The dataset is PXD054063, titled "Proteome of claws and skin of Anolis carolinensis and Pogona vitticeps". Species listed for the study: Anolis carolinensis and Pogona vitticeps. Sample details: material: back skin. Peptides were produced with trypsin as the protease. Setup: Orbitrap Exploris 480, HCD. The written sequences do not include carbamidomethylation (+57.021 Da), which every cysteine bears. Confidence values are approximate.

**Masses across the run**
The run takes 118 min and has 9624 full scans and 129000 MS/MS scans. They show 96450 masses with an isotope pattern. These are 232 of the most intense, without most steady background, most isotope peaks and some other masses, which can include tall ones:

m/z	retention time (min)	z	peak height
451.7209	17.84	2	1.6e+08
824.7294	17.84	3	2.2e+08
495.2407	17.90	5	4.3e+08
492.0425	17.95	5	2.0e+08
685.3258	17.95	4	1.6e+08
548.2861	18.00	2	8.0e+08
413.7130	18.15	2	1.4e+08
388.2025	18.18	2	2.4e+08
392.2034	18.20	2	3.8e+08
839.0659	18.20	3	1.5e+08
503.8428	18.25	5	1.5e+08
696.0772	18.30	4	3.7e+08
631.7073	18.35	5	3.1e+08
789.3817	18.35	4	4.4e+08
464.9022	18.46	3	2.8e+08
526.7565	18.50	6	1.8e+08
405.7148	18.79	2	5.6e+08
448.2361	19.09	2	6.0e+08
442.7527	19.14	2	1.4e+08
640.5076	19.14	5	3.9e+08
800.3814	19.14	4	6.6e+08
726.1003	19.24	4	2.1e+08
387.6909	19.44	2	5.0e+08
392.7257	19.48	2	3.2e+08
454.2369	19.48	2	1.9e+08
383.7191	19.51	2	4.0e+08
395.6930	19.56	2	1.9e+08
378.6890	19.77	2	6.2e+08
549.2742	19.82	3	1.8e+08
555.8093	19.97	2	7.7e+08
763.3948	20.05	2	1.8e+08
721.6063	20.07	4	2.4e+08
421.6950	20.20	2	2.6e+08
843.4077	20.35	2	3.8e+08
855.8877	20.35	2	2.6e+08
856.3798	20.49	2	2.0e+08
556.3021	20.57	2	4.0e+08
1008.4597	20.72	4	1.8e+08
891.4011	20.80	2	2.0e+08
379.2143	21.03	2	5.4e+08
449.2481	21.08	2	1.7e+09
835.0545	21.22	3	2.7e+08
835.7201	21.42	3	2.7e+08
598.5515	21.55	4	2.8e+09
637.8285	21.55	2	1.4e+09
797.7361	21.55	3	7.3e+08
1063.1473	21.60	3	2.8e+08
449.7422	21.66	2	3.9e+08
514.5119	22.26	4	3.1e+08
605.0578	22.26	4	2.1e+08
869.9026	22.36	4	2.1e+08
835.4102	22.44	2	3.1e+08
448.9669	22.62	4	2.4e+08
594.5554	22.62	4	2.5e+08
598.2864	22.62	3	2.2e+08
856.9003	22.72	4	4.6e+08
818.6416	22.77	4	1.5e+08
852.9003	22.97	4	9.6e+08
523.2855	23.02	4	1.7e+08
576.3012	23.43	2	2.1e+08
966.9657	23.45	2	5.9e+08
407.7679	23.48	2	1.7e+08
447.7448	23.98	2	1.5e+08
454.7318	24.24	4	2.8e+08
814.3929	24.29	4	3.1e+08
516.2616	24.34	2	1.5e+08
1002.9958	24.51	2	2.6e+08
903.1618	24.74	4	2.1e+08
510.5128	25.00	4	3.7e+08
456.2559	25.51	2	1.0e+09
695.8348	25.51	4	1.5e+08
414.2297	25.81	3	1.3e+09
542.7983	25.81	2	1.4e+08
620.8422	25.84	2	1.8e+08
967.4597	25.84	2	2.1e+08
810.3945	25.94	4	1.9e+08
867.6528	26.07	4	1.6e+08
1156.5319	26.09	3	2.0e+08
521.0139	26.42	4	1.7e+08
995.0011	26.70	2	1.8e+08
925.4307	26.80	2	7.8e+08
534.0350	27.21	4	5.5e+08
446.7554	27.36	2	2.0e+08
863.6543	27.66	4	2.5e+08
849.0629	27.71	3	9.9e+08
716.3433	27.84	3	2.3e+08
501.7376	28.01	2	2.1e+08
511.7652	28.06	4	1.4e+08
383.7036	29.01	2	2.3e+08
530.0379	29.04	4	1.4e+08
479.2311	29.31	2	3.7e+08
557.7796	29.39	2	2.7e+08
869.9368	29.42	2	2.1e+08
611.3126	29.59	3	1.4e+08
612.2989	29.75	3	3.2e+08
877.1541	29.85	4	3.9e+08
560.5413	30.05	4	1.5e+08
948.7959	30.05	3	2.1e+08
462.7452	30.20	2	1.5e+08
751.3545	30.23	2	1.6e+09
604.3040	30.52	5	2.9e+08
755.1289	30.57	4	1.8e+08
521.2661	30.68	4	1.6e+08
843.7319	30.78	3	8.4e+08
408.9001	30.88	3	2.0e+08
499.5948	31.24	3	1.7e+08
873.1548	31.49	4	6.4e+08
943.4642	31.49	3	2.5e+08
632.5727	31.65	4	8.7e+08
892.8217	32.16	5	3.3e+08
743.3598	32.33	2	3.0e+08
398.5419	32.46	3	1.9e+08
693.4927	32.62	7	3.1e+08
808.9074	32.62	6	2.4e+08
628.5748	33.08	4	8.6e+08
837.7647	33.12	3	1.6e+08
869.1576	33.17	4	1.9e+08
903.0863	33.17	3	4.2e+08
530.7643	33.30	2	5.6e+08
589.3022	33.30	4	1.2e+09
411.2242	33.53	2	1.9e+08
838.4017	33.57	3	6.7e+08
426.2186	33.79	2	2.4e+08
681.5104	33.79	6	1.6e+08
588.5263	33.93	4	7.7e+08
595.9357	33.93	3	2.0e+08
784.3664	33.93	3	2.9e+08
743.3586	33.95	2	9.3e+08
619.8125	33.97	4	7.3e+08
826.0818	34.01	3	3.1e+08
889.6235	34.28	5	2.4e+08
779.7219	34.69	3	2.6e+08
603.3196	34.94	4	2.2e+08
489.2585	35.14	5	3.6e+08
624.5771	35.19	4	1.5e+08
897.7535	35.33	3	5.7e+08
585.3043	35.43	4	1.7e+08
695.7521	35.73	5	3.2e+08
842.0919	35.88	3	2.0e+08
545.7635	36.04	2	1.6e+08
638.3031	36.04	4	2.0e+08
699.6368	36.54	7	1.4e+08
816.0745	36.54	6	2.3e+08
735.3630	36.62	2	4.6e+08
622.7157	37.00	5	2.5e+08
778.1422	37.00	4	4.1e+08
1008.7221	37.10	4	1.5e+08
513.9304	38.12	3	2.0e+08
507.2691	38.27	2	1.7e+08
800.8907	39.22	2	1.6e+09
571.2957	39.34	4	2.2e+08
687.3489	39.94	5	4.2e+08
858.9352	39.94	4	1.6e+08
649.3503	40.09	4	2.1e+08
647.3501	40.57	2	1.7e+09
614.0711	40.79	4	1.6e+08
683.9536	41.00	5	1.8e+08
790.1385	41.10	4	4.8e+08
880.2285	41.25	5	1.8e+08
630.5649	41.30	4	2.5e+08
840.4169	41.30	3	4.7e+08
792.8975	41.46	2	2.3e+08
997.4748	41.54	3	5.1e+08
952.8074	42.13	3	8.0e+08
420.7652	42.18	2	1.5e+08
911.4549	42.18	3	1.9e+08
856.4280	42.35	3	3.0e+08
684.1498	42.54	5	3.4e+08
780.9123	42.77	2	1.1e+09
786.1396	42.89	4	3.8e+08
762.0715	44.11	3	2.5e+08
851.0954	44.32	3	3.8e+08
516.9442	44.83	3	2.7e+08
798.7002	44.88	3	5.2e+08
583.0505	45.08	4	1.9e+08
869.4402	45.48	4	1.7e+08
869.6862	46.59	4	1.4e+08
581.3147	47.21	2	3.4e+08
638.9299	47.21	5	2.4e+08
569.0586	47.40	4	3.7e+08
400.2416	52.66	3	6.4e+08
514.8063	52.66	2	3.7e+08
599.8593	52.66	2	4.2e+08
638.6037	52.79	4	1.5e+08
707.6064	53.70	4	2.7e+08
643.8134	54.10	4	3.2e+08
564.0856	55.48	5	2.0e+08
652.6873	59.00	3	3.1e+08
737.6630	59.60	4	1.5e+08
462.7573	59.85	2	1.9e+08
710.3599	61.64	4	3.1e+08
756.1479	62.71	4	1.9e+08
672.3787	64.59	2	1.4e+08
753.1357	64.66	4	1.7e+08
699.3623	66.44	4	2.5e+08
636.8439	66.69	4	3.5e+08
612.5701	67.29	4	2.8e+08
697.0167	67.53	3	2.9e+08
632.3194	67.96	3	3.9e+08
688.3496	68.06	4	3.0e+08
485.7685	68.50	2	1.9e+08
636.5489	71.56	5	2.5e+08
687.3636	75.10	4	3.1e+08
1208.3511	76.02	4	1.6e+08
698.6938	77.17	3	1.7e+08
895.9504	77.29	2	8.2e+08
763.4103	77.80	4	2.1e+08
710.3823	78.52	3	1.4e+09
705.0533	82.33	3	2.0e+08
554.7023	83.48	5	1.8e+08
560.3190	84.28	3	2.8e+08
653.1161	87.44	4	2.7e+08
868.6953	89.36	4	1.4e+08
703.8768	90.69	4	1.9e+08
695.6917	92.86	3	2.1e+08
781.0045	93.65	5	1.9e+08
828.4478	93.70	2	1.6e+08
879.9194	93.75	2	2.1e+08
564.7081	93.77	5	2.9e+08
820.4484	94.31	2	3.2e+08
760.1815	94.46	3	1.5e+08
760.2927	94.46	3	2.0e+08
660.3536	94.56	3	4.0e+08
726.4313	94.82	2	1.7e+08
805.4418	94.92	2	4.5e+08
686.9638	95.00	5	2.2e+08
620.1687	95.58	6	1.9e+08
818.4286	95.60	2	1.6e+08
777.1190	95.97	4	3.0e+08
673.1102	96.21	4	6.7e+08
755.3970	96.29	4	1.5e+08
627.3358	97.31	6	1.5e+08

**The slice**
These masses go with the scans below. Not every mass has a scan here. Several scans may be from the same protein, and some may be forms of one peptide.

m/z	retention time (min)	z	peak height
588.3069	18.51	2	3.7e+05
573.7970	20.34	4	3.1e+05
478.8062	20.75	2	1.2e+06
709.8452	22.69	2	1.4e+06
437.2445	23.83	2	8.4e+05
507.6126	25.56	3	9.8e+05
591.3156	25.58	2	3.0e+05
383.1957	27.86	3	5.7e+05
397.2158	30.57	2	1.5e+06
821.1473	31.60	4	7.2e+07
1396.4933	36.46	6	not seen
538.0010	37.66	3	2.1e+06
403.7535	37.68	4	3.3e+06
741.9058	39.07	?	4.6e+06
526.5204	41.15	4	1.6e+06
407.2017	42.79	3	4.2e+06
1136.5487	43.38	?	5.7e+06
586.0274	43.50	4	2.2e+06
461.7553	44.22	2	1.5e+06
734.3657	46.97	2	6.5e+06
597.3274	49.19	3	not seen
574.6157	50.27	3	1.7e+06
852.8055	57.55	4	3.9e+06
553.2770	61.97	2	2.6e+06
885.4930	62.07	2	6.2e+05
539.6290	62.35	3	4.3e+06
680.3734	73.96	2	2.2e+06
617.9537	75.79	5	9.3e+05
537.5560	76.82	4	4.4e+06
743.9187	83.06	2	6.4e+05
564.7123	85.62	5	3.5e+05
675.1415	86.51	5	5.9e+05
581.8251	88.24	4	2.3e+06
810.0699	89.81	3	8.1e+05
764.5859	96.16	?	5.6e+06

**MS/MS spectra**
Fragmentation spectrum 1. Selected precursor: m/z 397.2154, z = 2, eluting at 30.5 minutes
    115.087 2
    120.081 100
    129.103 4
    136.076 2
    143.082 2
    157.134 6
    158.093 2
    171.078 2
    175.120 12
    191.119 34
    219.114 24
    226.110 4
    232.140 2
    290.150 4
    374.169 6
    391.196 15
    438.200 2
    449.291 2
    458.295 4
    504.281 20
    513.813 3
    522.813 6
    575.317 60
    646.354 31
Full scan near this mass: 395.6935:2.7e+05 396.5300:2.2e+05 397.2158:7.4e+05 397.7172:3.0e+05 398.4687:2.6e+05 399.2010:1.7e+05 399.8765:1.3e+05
Annotated peaks:
mz,ion
115.087,internal AA-CO
120.081,immonium F
143.082,internal AA
158.093,y_1-NH3
175.120,y_1
191.119,a_2
219.114,b_2
290.150,b_3
374.169,y_3-NH3
391.196,y_3
504.281,y_4
575.317,y_5
646.354,y_6
Matches: {"FAAISER": "near certain"}

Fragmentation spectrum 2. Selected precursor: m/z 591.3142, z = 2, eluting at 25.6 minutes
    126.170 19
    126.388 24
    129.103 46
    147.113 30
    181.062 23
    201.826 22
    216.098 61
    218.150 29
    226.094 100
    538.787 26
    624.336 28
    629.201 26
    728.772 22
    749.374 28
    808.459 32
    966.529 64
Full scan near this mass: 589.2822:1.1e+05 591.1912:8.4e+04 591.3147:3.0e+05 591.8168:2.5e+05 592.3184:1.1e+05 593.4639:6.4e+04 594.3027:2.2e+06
Annotated peaks:
mz,ion
129.103,y_1-H2O
147.113,y_1
216.098,b_2
218.150,y_2
538.787,y_10-H2O 2+
624.336,y_5
808.459,y_7
966.529,y_9
Matches: {"SQGTALDKYAK": "near certain"}

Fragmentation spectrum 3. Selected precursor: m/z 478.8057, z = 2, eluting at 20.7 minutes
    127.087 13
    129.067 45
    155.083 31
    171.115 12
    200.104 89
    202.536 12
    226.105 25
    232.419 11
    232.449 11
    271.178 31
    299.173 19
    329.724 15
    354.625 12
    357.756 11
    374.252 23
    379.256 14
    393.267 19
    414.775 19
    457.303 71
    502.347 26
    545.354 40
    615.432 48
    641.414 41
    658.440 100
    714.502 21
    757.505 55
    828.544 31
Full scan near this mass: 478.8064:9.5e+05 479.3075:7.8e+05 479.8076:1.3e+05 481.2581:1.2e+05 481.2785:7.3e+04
Annotated peaks:
mz,ion
129.067,b_2
171.115,internal AV
200.104,b_3
271.178,a_4
299.173,b_4
329.724,y_5 2+
374.252,y_3
379.256,y_6 2+
414.775,y_7 2+
545.354,y_4
641.414,y_5-NH3
658.440,y_5
757.505,y_6
828.544,y_7
Matches: {"GAAVIK[Carbamyl]ARK": "very likely"}

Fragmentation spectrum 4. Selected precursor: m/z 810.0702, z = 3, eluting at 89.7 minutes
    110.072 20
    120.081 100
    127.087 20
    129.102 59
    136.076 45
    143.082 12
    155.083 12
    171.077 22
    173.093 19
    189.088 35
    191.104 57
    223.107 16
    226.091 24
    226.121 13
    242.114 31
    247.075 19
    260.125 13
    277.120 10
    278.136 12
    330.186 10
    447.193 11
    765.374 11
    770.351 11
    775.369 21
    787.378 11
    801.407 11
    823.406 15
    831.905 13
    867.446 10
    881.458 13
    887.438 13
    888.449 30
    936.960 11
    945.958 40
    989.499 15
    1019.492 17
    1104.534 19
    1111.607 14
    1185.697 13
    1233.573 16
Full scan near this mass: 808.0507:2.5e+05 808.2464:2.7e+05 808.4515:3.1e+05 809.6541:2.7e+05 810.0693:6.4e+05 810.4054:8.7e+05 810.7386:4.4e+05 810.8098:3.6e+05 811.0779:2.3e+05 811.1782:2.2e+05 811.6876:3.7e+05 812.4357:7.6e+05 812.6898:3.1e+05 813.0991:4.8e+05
Annotated peaks:
mz,ion
120.081,immonium F
171.077,internal ST-H2O
173.093,y_2-H2O
189.088,internal ST
191.104,y_2
247.075,b_2
260.125,y_3-H2O
277.120,internal EF
278.136,y_3
447.193,b_4
775.369,b_7
787.378,b_14-H2O 2+
831.905,b_15 2+
888.449,b_8
936.960,b_17-H2O 2+
945.958,b_17 2+
989.499,b_9
1019.492,b_18 2+
1104.534,b_10
1233.573,b_11
Matches: {"MDVTAKELTDEKETAVEFLSTA": "near certain"}

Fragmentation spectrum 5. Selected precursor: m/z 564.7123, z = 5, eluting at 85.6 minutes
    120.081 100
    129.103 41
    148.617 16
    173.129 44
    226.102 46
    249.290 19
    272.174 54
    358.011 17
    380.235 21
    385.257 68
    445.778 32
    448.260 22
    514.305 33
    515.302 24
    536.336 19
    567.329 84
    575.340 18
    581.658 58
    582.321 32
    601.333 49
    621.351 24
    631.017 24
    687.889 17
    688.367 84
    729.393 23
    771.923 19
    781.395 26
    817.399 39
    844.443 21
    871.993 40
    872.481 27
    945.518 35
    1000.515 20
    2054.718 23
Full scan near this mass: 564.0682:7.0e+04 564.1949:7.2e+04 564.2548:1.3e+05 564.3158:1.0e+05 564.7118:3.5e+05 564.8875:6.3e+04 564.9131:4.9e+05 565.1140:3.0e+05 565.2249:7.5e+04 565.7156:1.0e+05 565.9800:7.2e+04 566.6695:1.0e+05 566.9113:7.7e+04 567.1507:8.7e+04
Annotated peaks:
mz,ion
120.081,immonium F
173.129,a_2
272.174,y_2
380.235,b_7-H2O 2+
385.257,y_3
445.778,b_8 2+
514.305,y_4
567.329,b_10 2+
581.658,b_15 3+
601.333,y_5
688.367,y_6
729.393,y_12-NH3 2+
817.399,y_7
871.993,b_15 2+
945.518,b_16 2+
Matches: {"TVKHPTLLQDPDLRQFLESSELPR": "very likely"}

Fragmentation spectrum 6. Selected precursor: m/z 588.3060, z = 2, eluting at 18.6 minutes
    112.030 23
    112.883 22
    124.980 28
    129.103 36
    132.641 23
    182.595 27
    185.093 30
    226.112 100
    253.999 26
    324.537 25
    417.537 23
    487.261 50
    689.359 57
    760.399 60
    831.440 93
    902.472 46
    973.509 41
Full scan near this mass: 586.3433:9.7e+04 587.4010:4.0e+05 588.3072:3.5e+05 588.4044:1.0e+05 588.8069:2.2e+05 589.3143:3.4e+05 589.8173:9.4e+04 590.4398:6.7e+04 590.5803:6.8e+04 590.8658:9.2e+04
Annotated peaks:
mz,ion
185.093,b_2-H2O
487.261,b_6
689.359,y_6
760.399,y_7
831.440,y_8
902.472,y_9
973.509,y_10
Matches: {"TTAAAAADKEAR": "very likely"}

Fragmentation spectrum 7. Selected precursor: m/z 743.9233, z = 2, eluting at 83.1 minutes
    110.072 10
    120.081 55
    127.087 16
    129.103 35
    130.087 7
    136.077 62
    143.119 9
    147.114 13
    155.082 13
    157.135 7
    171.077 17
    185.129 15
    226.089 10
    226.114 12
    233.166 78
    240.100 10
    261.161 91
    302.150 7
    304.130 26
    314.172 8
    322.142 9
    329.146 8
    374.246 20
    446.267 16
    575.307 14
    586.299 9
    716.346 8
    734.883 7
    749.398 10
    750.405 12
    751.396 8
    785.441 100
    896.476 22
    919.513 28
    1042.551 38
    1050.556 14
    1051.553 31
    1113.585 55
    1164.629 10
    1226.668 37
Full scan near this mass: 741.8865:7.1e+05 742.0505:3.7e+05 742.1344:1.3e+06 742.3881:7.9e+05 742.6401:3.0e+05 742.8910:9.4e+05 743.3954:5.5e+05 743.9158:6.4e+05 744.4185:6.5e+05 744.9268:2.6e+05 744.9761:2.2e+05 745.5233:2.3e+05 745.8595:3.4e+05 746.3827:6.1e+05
Annotated peaks:
mz,ion
120.081,immonium F
129.103,y_1-H2O
130.087,y_1-NH3
147.114,y_1
157.135,internal LA-CO
185.129,internal LA
233.166,a_2
261.161,b_2
314.172,internal LAE
329.146,internal AEQ
374.246,b_3
446.267,y_4
575.307,y_5
785.441,y_7
896.476,y_8-NH3
1042.551,y_9
1113.585,y_10
1226.668,y_11
Matches: {"IFLAEQPLEGLEK": "very likely"}

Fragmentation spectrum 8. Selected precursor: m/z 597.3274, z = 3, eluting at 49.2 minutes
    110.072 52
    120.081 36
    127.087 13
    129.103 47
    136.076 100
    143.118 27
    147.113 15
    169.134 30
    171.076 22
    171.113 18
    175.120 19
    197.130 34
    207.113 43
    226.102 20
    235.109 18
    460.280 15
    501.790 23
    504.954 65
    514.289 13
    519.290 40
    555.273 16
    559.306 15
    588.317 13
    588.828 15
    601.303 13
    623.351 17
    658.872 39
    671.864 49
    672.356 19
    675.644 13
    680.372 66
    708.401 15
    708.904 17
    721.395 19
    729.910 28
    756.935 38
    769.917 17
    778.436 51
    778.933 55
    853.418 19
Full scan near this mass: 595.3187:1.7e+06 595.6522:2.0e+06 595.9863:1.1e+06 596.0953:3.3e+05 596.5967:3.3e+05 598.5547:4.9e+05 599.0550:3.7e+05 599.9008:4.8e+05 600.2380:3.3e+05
Annotated peaks: none made
Matches: no reliable match

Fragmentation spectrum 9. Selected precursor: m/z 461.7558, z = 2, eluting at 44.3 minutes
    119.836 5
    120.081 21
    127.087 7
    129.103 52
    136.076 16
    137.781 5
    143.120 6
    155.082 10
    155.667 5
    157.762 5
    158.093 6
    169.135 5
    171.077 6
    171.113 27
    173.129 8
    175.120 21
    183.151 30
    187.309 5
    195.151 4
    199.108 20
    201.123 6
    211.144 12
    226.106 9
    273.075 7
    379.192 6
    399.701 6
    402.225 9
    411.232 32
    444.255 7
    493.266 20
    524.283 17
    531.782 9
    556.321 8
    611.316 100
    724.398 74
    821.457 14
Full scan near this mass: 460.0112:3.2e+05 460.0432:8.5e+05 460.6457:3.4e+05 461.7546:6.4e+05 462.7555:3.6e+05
Annotated peaks:
mz,ion
120.081,immonium F
158.093,y_1-NH3
171.113,a_2
173.129,internal LS-CO
175.120,y_1
183.151,internal PL-CO
199.108,b_2
201.123,internal LS
211.144,internal PL
402.225,y_7-H2O 2+
411.232,y_7 2+
524.283,y_4
611.316,y_5
724.398,y_6
821.457,y_7
Matches: {"TPLSFTTR": "near certain"}

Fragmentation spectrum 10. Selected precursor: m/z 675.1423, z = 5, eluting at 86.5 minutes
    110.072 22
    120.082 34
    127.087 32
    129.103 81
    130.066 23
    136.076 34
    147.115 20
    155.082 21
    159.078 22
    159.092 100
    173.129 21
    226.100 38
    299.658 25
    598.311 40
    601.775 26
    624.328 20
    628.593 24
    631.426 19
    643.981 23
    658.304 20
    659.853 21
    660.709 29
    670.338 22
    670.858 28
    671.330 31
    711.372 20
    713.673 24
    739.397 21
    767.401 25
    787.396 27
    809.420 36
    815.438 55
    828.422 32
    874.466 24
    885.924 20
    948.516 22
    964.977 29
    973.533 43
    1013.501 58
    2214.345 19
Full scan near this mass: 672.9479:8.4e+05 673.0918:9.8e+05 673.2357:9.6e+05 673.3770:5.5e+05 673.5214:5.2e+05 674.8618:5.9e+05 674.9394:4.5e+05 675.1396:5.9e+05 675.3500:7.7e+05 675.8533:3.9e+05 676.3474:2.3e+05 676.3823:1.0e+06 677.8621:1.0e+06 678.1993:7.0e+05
Annotated peaks: none made
Matches: no reliable match

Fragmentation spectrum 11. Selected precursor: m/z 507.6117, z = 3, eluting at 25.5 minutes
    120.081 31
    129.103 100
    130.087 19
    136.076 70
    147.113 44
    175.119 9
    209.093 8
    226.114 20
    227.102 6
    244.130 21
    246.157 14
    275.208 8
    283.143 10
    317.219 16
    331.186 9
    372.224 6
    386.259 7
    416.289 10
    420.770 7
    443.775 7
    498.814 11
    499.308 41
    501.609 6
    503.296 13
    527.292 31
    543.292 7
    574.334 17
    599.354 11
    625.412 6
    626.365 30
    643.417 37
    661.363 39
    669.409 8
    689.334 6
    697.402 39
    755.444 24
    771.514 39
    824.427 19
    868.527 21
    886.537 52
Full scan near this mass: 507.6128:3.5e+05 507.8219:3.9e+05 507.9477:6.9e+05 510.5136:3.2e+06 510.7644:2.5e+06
Annotated peaks:
mz,ion
120.081,b_2-NH3 2+
136.076,immonium Y
175.119,y_1
331.186,y_6 2+
501.609,precursor-H2O 3+
503.296,y_4
527.292,b_5
574.334,y_5
626.365,b_6
661.363,y_6
669.409,a_7
697.402,b_7
824.427,y_7
Matches: {"RVVGDVAYSAAKER": "near certain"}

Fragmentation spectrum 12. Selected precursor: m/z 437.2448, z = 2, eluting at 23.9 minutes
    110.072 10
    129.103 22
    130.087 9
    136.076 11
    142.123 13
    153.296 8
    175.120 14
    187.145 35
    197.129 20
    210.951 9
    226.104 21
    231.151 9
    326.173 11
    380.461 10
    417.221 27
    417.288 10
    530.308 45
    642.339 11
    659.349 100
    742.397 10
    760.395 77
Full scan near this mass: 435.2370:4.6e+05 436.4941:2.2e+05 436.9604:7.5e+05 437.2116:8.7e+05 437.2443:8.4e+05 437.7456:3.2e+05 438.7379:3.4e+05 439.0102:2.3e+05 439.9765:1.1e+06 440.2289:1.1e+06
Annotated peaks:
mz,ion
175.120,y_1
187.145,a_2
197.129,b_2-H2O
326.173,b_3-H2O
417.221,y_3
530.308,y_4
659.349,y_5
742.397,y_6-H2O
760.395,y_6
Matches: {"LTELNQR": "near certain"}

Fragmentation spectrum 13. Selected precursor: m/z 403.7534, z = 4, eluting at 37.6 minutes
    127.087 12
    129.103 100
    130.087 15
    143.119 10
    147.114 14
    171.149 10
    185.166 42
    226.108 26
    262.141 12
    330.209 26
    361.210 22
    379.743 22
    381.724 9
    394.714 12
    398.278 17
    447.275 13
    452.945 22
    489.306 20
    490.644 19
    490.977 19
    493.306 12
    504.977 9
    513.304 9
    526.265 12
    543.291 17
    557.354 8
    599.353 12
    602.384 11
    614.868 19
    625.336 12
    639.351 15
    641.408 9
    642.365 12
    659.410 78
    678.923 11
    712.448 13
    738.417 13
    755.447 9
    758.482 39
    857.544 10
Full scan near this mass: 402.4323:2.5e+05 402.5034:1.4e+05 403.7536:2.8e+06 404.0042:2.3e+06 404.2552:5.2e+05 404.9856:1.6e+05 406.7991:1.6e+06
Annotated peaks:
mz,ion
129.103,y_1-H2O
130.087,y_1-NH3
147.114,y_1
330.209,y_7 2+
489.306,y_5
599.353,b_5
602.384,y_6
641.408,y_7-H2O
659.410,y_7
712.448,b_6
Matches: {"QIFIPILQGLALASK": "very likely"}

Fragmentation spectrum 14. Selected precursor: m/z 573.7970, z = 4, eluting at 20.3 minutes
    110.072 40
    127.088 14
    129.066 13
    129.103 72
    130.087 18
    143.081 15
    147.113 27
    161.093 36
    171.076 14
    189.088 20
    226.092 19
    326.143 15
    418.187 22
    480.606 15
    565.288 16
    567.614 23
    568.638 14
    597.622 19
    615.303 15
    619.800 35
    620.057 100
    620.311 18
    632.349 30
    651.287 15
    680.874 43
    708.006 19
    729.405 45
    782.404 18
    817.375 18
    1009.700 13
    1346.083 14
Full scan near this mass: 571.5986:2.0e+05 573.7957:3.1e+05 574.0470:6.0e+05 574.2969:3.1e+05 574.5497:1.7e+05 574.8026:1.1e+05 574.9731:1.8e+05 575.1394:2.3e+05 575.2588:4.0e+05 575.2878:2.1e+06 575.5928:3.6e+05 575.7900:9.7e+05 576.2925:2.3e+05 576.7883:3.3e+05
Annotated peaks:
mz,ion
110.072,immonium H
129.103,y_1-H2O
130.087,y_1-NH3
147.113,y_1
161.093,a_2
171.076,b_2-H2O
189.088,b_2
326.143,b_6 2+
418.187,b_8 2+
632.349,y_11 2+
651.287,b_6
680.874,y_12 2+
729.405,y_13 2+
817.375,b_8-H2O
Matches: {"TSTSHHPSPPPPTQHVTPMKK": "very likely"}

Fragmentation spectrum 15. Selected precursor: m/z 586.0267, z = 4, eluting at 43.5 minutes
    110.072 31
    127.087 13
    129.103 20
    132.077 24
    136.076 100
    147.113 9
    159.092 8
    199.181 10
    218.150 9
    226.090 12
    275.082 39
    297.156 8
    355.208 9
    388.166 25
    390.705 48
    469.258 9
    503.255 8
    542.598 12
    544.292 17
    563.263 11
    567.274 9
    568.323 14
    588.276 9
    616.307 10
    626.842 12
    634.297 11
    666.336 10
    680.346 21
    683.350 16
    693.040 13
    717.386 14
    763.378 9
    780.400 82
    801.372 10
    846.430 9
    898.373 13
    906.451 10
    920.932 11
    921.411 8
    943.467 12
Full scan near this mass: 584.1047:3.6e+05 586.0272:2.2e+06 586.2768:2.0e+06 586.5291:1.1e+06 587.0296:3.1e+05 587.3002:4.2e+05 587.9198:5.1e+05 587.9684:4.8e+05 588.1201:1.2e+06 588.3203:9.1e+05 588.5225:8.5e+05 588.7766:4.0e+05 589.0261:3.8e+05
Annotated peaks:
mz,ion
110.072,immonium H
129.103,y_1-H2O
136.076,immonium Y
147.113,y_1
159.092,immonium W
218.150,y_2
275.082,b_2
355.208,y_3
388.166,b_3
390.705,y_7 2+
469.258,y_4
563.263,internal PDVNH
568.323,y_5
634.297,internal PDVNHA
683.350,y_6
763.378,y_7-NH3
780.400,y_7
920.932,y_16 2+
943.467,y_8
Matches: {"NCIIWGNHSSTQYPDVNHAK": "near certain"}

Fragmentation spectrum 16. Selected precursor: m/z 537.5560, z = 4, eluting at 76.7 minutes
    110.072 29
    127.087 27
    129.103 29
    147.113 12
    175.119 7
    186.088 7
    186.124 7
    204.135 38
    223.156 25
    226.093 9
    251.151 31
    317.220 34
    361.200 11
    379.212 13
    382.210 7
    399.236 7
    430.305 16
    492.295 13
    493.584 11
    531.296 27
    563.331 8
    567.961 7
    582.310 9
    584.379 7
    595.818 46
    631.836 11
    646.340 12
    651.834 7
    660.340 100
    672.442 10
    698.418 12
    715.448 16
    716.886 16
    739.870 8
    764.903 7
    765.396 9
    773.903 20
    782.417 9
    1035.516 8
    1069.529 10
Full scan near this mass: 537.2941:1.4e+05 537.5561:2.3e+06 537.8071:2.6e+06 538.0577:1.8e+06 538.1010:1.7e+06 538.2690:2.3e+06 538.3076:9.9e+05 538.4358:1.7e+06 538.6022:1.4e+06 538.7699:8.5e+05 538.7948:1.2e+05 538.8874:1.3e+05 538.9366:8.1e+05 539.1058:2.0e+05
Annotated peaks:
mz,ion
110.072,immonium H
129.103,y_1-H2O
147.113,y_1
186.124,y_2-H2O
204.135,y_2
223.156,a_2
251.151,b_2
317.220,y_3
361.200,b_3-H2O
379.212,b_3
399.236,internal LNK[Carbamyl]
430.305,y_4
492.295,b_4
531.296,b_9 2+
563.331,b_5
584.379,y_5-NH3
595.818,b_10 2+
651.834,b_11-NH3 2+
660.340,b_11 2+
698.418,y_6-NH3
715.448,y_6
716.886,b_12 2+
764.903,b_13-H2O 2+
765.396,b_13-NH3 2+
773.903,b_13 2+
Matches: {"HLQLAIRNDEELNK[Carbamyl]LLGK": "very likely"}

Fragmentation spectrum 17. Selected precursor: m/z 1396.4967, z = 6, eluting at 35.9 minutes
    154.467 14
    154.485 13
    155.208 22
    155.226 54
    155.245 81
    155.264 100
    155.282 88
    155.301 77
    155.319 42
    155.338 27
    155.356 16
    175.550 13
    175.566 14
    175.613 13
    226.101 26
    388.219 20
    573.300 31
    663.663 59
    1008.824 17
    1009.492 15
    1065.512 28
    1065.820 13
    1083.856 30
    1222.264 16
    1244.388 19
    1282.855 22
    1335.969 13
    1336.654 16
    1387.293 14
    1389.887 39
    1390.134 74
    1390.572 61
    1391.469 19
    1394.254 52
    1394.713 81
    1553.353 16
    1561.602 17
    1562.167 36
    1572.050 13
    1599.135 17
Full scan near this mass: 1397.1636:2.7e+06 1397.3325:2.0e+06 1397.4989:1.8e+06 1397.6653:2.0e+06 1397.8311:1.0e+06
Annotated peaks: none made
Matches: no peptide assigned

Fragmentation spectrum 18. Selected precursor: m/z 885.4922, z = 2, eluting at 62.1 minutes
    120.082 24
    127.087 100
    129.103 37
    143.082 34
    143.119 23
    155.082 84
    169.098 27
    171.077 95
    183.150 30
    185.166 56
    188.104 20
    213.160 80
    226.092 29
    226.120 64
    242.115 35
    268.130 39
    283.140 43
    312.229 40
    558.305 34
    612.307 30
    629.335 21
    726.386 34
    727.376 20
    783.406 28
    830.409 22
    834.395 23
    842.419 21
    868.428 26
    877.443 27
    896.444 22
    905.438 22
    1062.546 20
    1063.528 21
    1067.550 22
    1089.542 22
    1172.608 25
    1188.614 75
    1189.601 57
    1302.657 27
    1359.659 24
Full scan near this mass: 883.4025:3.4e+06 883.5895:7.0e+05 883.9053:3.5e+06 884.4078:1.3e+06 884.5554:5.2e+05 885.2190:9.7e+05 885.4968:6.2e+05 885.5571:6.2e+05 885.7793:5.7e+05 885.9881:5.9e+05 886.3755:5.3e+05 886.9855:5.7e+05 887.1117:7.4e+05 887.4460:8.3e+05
Annotated peaks:
mz,ion
129.103,y_1-H2O
185.166,a_2
213.160,b_2
283.140,internal NPA
312.229,b_3
1062.546,b_11-NH3
1188.614,y_11
1302.657,y_12
1359.659,y_13
Matches: {"VIVVGNPANTNCLIASK": "very likely"}

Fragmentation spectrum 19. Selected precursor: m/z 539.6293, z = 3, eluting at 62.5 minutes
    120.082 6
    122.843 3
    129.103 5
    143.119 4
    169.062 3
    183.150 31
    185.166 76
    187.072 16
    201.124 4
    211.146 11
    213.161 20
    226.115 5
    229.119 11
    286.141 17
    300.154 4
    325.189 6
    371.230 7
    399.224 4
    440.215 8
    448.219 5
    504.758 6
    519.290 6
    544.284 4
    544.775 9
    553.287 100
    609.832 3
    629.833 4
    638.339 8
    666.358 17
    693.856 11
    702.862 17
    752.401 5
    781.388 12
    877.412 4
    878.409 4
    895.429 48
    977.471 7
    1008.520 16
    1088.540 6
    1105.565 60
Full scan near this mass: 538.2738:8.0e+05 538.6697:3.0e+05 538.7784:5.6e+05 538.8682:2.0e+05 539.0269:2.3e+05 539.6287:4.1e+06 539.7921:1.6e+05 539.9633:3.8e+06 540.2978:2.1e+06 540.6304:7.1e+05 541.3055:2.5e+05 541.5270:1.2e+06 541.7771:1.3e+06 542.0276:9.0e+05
Annotated peaks:
mz,ion
120.082,immonium F
129.103,y_1-H2O
169.062,internal EG-H2O
183.150,internal LP-CO
185.166,a_2
187.072,internal EG
201.124,internal VE-CO
211.146,internal LP
213.161,b_2
229.119,internal VE
286.141,internal VEG
300.154,internal EGL
325.189,internal PIN
371.230,a_4
399.224,b_4
440.215,internal PIND
448.219,y_7 2+
504.758,y_8 2+
519.290,y_4
544.284,y_9-H2O 2+
544.775,y_9-NH3 2+
553.287,y_9 2+
609.832,y_10 2+
629.833,y_11-NH3 2+
638.339,y_11 2+
666.358,y_5
693.856,y_12-H2O 2+
702.862,y_12 2+
752.401,y_13 2+
781.388,y_6
877.412,y_7-H2O
878.409,y_7-NH3
895.429,y_7
1008.520,y_8
1088.540,y_9-NH3
1105.565,y_9
Matches: {"IVEGLPINDFSREK": "toss-up", "LVEGLPINDFSREK": "toss-up"}
Leucine and isoleucine cannot be told apart here.

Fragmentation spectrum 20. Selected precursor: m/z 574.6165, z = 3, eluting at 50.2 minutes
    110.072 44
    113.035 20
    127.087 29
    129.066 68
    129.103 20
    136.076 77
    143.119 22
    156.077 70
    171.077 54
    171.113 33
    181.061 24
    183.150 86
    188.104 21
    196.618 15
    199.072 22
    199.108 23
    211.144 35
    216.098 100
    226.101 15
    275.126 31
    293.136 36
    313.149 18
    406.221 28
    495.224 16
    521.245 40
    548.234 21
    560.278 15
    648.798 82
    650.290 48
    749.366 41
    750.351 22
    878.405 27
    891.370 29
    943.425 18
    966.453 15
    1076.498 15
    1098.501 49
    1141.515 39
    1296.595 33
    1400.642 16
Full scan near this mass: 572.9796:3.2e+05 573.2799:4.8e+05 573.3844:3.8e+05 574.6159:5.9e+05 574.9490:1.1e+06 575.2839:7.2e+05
Annotated peaks:
mz,ion
110.072,immonium H
136.076,immonium Y
156.077,y_1
171.113,internal PT-CO
183.150,internal PL-CO
188.104,a_2
199.072,b_2-NH3
199.108,internal PT
211.144,internal PL
216.098,b_2
275.126,y_2-H2O
293.136,y_2
313.149,b_3
406.221,y_3
495.224,internal EDIH
521.245,y_4
548.234,internal PTGYE
648.798,y_11 2+
650.290,y_5
749.366,y_6
878.405,y_7
1098.501,y_9
1296.595,y_11
Matches: {"TNPLPTGYEVEDIHH": "very likely"}

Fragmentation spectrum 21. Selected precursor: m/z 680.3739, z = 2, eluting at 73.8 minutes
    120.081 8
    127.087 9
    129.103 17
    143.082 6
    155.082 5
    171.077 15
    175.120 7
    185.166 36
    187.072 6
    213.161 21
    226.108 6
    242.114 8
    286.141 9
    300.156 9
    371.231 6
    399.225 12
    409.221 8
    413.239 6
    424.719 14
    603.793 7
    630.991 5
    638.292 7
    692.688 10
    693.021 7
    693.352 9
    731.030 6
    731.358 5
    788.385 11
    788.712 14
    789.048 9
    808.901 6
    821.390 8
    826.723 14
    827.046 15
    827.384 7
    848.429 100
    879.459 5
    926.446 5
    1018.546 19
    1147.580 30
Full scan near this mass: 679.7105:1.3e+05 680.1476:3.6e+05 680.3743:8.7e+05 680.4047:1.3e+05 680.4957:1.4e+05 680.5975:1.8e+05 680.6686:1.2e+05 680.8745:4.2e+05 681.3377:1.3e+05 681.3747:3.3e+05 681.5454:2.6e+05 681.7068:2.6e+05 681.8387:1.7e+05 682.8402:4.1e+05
Annotated peaks:
mz,ion
120.081,immonium F
175.120,y_1
185.166,a_2
187.072,internal EG
213.161,b_2
286.141,internal VEG
300.156,internal EGL
371.231,a_4
399.225,b_4
409.221,y_3
424.719,y_7 2+
638.292,y_5
848.429,y_7
1018.546,y_9
1147.580,y_10
Matches: {"IVEGLPINDFSR": "toss-up", "LVEGLPINDFSR": "toss-up"}
Leucine and isoleucine cannot be told apart here.

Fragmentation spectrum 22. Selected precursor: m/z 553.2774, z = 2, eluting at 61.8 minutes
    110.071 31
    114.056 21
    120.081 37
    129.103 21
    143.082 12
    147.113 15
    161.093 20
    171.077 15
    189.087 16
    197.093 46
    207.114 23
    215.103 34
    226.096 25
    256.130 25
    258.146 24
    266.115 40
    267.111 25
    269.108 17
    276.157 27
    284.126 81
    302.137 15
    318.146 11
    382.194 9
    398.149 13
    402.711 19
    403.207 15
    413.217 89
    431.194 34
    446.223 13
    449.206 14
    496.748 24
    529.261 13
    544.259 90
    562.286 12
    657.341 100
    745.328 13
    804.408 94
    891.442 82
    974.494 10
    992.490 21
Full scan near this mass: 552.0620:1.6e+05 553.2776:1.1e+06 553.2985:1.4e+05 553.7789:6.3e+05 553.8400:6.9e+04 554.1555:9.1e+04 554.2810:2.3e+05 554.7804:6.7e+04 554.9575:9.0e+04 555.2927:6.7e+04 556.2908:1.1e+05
Annotated peaks:
mz,ion
110.071,immonium H
114.056,b_1
120.081,immonium F
129.103,y_1-H2O
147.113,y_1
161.093,internal TS-CO
171.077,internal TS-H2O
189.087,internal TS
197.093,b_2-H2O
215.103,b_2
258.146,y_2-H2O
267.111,internal HE
269.108,internal MH
276.157,y_2
284.126,b_3-H2O
302.137,b_3
382.194,internal LMH
398.149,internal MHE
402.711,y_6 2+
413.217,y_3
431.194,b_4-H2O
446.223,y_7 2+
449.206,b_4
496.748,y_8 2+
529.261,internal FLMH
544.259,y_4
562.286,b_5
657.341,y_5
804.408,y_6
891.442,y_7
974.494,y_8-H2O
992.490,y_8
Matches: {"[Acetyl]-ATSFLMHEK": "very likely"}

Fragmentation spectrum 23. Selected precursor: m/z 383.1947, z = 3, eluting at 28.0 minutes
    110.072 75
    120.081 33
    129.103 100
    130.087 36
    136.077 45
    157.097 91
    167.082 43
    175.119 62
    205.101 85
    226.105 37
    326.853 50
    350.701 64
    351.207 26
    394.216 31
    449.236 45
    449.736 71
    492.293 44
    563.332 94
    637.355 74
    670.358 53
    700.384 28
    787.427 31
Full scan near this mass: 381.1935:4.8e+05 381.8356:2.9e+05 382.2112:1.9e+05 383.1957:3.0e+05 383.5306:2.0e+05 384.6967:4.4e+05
Annotated peaks:
mz,ion
110.072,immonium H
120.081,immonium F
175.119,y_1
205.101,a_2
350.701,y_6 2+
394.216,y_7 2+
449.236,y_8-H2O 2+
449.736,y_8-NH3 2+
492.293,y_4
563.332,y_5
700.384,y_6
787.427,y_7
Matches: {"TMQSHAAVFR": "near certain"}

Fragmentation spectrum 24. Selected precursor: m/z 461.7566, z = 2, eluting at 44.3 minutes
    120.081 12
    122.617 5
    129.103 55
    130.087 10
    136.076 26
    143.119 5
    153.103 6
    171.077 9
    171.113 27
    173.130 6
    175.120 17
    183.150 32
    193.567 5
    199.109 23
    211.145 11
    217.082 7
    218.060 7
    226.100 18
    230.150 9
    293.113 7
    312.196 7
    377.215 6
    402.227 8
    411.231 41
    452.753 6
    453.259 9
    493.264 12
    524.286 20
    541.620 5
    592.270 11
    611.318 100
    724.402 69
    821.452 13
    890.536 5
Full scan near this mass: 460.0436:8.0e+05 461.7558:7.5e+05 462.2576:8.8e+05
The same precursor as scan 9 and at about the same time. The peaks in common include that scan's b_2, y_1, y_4, y_5, y_6, y_7 and y_7 2+.
Annotated peaks:
mz,ion
120.081,immonium F
171.113,a_2
175.120,y_1
183.150,internal PL-CO
199.109,b_2
211.145,internal PL
312.196,b_3
377.215,y_3
402.227,y_7-H2O 2+
411.231,y_7 2+
452.753,precursor-H2O 2+
524.286,y_4
611.318,y_5
724.402,y_6
821.452,y_7
Matches: {"TPLSFTTR": "near certain"}

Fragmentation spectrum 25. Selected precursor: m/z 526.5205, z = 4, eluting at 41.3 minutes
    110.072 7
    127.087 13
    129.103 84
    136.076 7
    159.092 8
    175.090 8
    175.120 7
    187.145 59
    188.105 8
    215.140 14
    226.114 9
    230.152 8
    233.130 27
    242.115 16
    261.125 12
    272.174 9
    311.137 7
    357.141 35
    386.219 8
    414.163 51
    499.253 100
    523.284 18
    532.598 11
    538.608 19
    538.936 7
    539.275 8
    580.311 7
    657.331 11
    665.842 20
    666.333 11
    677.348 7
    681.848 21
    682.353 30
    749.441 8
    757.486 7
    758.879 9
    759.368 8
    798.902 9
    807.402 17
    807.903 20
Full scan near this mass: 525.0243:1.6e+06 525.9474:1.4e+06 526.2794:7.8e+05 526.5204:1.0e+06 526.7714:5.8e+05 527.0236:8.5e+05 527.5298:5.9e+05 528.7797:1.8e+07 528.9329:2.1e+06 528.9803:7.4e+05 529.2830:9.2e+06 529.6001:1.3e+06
Annotated peaks:
mz,ion
110.072,immonium H
136.076,immonium Y
159.092,immonium W
175.120,y_1
230.152,b_2
272.174,y_2
386.219,y_3
523.284,y_4
538.608,y_14 3+
657.331,y_12-NH3 2+
665.842,y_12 2+
749.441,y_6
758.879,y_13 2+
798.902,y_14-NH3 2+
807.402,y_14 2+
807.903,y_14 2+ iso1
Matches: {"TKPYPWGDGNHTLLHNPR": "near certain"}

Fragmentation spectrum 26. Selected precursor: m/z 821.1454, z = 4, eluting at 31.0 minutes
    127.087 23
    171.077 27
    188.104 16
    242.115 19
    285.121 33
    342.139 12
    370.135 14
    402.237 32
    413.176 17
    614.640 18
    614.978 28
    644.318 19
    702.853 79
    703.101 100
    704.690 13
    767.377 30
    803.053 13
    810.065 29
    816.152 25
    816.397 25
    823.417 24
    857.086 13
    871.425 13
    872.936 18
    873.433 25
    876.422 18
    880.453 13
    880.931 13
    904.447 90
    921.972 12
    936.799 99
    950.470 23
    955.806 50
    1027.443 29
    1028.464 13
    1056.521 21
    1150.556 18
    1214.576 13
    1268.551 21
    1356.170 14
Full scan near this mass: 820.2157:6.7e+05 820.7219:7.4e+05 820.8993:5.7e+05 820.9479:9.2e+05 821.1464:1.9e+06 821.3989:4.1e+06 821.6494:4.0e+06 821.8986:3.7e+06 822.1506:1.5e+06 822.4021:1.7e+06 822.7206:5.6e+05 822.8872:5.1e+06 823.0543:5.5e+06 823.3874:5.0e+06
Annotated peaks: none made
Matches: no peptide assigned

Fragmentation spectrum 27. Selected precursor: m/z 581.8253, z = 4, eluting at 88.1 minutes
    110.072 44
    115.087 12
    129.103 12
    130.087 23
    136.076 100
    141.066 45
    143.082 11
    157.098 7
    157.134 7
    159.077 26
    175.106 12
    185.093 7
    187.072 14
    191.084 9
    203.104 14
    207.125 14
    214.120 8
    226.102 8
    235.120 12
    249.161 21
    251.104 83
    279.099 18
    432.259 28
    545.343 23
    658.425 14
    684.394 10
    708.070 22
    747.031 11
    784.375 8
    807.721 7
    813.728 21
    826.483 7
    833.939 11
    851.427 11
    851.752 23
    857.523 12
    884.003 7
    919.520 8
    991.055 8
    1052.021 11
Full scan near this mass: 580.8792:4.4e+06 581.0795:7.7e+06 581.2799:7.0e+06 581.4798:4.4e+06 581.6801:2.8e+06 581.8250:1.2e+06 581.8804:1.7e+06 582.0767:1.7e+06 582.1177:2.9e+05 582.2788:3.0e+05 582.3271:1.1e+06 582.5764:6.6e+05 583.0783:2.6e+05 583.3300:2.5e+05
Annotated peaks:
mz,ion
175.106,a_2
185.093,b_2-H2O
203.104,b_2
214.120,internal AAA
432.259,y_4
545.343,y_5
658.425,y_6
684.394,y_20 3+
708.070,y_21 3+
826.483,y_15 2+
833.939,b_17 2+
857.523,y_8
884.003,y_16 2+
919.520,y_17 2+
Matches: {"TTAAAAADKEARNPVAQLLSGLR": "very likely"}

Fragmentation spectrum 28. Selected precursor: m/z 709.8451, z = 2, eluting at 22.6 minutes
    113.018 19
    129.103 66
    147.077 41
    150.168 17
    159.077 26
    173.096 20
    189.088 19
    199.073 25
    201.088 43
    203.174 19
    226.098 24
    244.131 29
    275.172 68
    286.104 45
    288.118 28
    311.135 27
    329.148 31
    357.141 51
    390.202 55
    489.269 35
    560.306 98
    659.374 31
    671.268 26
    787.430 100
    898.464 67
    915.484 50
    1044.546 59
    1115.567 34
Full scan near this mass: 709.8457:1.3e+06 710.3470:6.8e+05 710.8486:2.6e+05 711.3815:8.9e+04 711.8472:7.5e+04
Annotated peaks:
mz,ion
147.077,y_1
159.077,internal SA
189.088,a_2
199.073,b_2-H2O
201.088,internal AE
244.131,internal DK
275.172,y_2
286.104,b_3-H2O
288.118,internal SAE
311.135,internal AEQ-H2O
329.148,internal AEQ
357.141,b_4-H2O
390.202,y_3
489.269,y_4
560.306,y_5
659.374,y_6
671.268,b_7-H2O
787.430,y_8
898.464,y_9-NH3
915.484,y_9
1044.546,y_10
1115.567,y_11
Matches: {"ESSAEQGAVAVDKQ": "near certain"}

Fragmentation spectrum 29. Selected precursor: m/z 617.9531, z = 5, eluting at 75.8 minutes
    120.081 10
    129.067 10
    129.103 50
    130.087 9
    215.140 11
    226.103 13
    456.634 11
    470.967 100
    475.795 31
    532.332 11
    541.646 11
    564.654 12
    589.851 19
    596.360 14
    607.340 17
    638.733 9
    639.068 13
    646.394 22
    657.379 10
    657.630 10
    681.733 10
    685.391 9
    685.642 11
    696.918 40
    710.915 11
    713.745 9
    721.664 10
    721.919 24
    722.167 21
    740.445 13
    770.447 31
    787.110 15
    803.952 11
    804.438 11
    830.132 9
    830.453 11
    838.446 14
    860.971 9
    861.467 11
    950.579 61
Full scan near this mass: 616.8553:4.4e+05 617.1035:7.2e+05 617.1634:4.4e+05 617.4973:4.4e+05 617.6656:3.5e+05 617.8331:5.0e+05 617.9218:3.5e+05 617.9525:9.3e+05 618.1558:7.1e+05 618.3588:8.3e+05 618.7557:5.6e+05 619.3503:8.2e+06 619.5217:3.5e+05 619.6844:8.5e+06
Annotated peaks: none made
Matches: not identified

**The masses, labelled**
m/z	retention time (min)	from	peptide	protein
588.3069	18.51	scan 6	TTAAAAADKEAR	SYPL2
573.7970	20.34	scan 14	TSTSHHPSPPPPTQHVTPMKK	Elongation factor 1-delta (A0A6J0SAQ1)
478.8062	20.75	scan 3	GAAVIK[Carbamyl]ARK	MDH1
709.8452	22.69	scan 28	ESSAEQGAVAVDKQ	SYPL2
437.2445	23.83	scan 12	LTELNQR	DMD
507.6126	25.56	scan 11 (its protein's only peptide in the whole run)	RVVGDVAYSAAKER	MTHFD1 (rests on one peptide)
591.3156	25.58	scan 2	SQGTALDKYAK	MDH1
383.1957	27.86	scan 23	TMQSHAAVFR	SDHA
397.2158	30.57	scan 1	FAAISER	DMD
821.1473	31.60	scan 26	unknown	-
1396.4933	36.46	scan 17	unknown	-
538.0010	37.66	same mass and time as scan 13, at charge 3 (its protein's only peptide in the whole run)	QIFIPILQGLALASK	UBE4B (rests on one peptide)
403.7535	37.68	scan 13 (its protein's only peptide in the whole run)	QIFIPILQGLALASK	UBE4B (rests on one peptide)
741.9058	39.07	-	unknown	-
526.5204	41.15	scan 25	TKPYPWGDGNHTLLHNPR	COX6A2
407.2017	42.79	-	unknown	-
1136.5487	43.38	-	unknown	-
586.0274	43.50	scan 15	NCIIWGNHSSTQYPDVNHAK	MDH1
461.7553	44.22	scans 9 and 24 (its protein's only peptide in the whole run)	TPLSFTTR	Myosin-10-like isoform X1 (A0ABM5EIA5) (rests on one peptide)
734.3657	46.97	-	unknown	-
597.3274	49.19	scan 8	unknown	-
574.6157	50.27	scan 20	TNPLPTGYEVEDIHH	COX6A2
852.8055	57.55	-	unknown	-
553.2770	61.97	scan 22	[Acetyl]-ATSFLMHEK	Elongation factor 1-delta (A0A6J0SAQ1)
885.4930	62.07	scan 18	VIVVGNPANTNCLIASK	MDH1
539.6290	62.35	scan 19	IVEGLPINDFSREK (I or L uncertain)	MDH1
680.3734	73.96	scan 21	IVEGLPINDFSR (I or L uncertain)	MDH1
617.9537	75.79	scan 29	unknown	-
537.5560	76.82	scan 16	HLQLAIRNDEELNK[Carbamyl]LLGK	Histone H2A (A0A6J0UWU6)
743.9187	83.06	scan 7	IFLAEQPLEGLEK	DMD
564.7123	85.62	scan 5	TVKHPTLLQDPDLRQFLESSELPR	SNX2
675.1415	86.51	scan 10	unknown	-
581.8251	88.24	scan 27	TTAAAAADKEARNPVAQLLSGLR	SYPL2
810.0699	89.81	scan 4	MDVTAKELTDEKETAVEFLSTA	MDH1
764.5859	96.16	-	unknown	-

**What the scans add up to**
- Scans 1, 7 and 12: 3 peptides of Dystrophin (DMD, A0A6J0TE40). These scans cover residues 1781-1794 and 2891-2903 of its 3724 residues.
- Scans 2, 3, 4, 15, 18, 19 and 21: 7 peptides of Malate dehydrogenase (MDH1, A0A6J0UFW8). These scans cover residues 111-121, 126-142, 180-199, 231-239 and 299-334 of its 334 residues.
- Scans 6, 27 and 28: 3 peptides of Synaptophysin-like protein 2 (SYPL2, A0ABM5G7F6). These scans cover residues 92-114 and 335-348 of its 348 residues.
- Scans 14 and 22: 2 peptides of Elongation factor 1-delta (LOC110070155, A0A6J0SAQ1). These scans cover residues 428-436 and 569-589 of its 747 residues.
- Scans 20 and 25: 2 peptides of Cytochrome c oxidase subunit 6A2, mitochondrial (COX6A2, A0A6J0UQL2). These scans cover residues 79-111 of its 111 residues.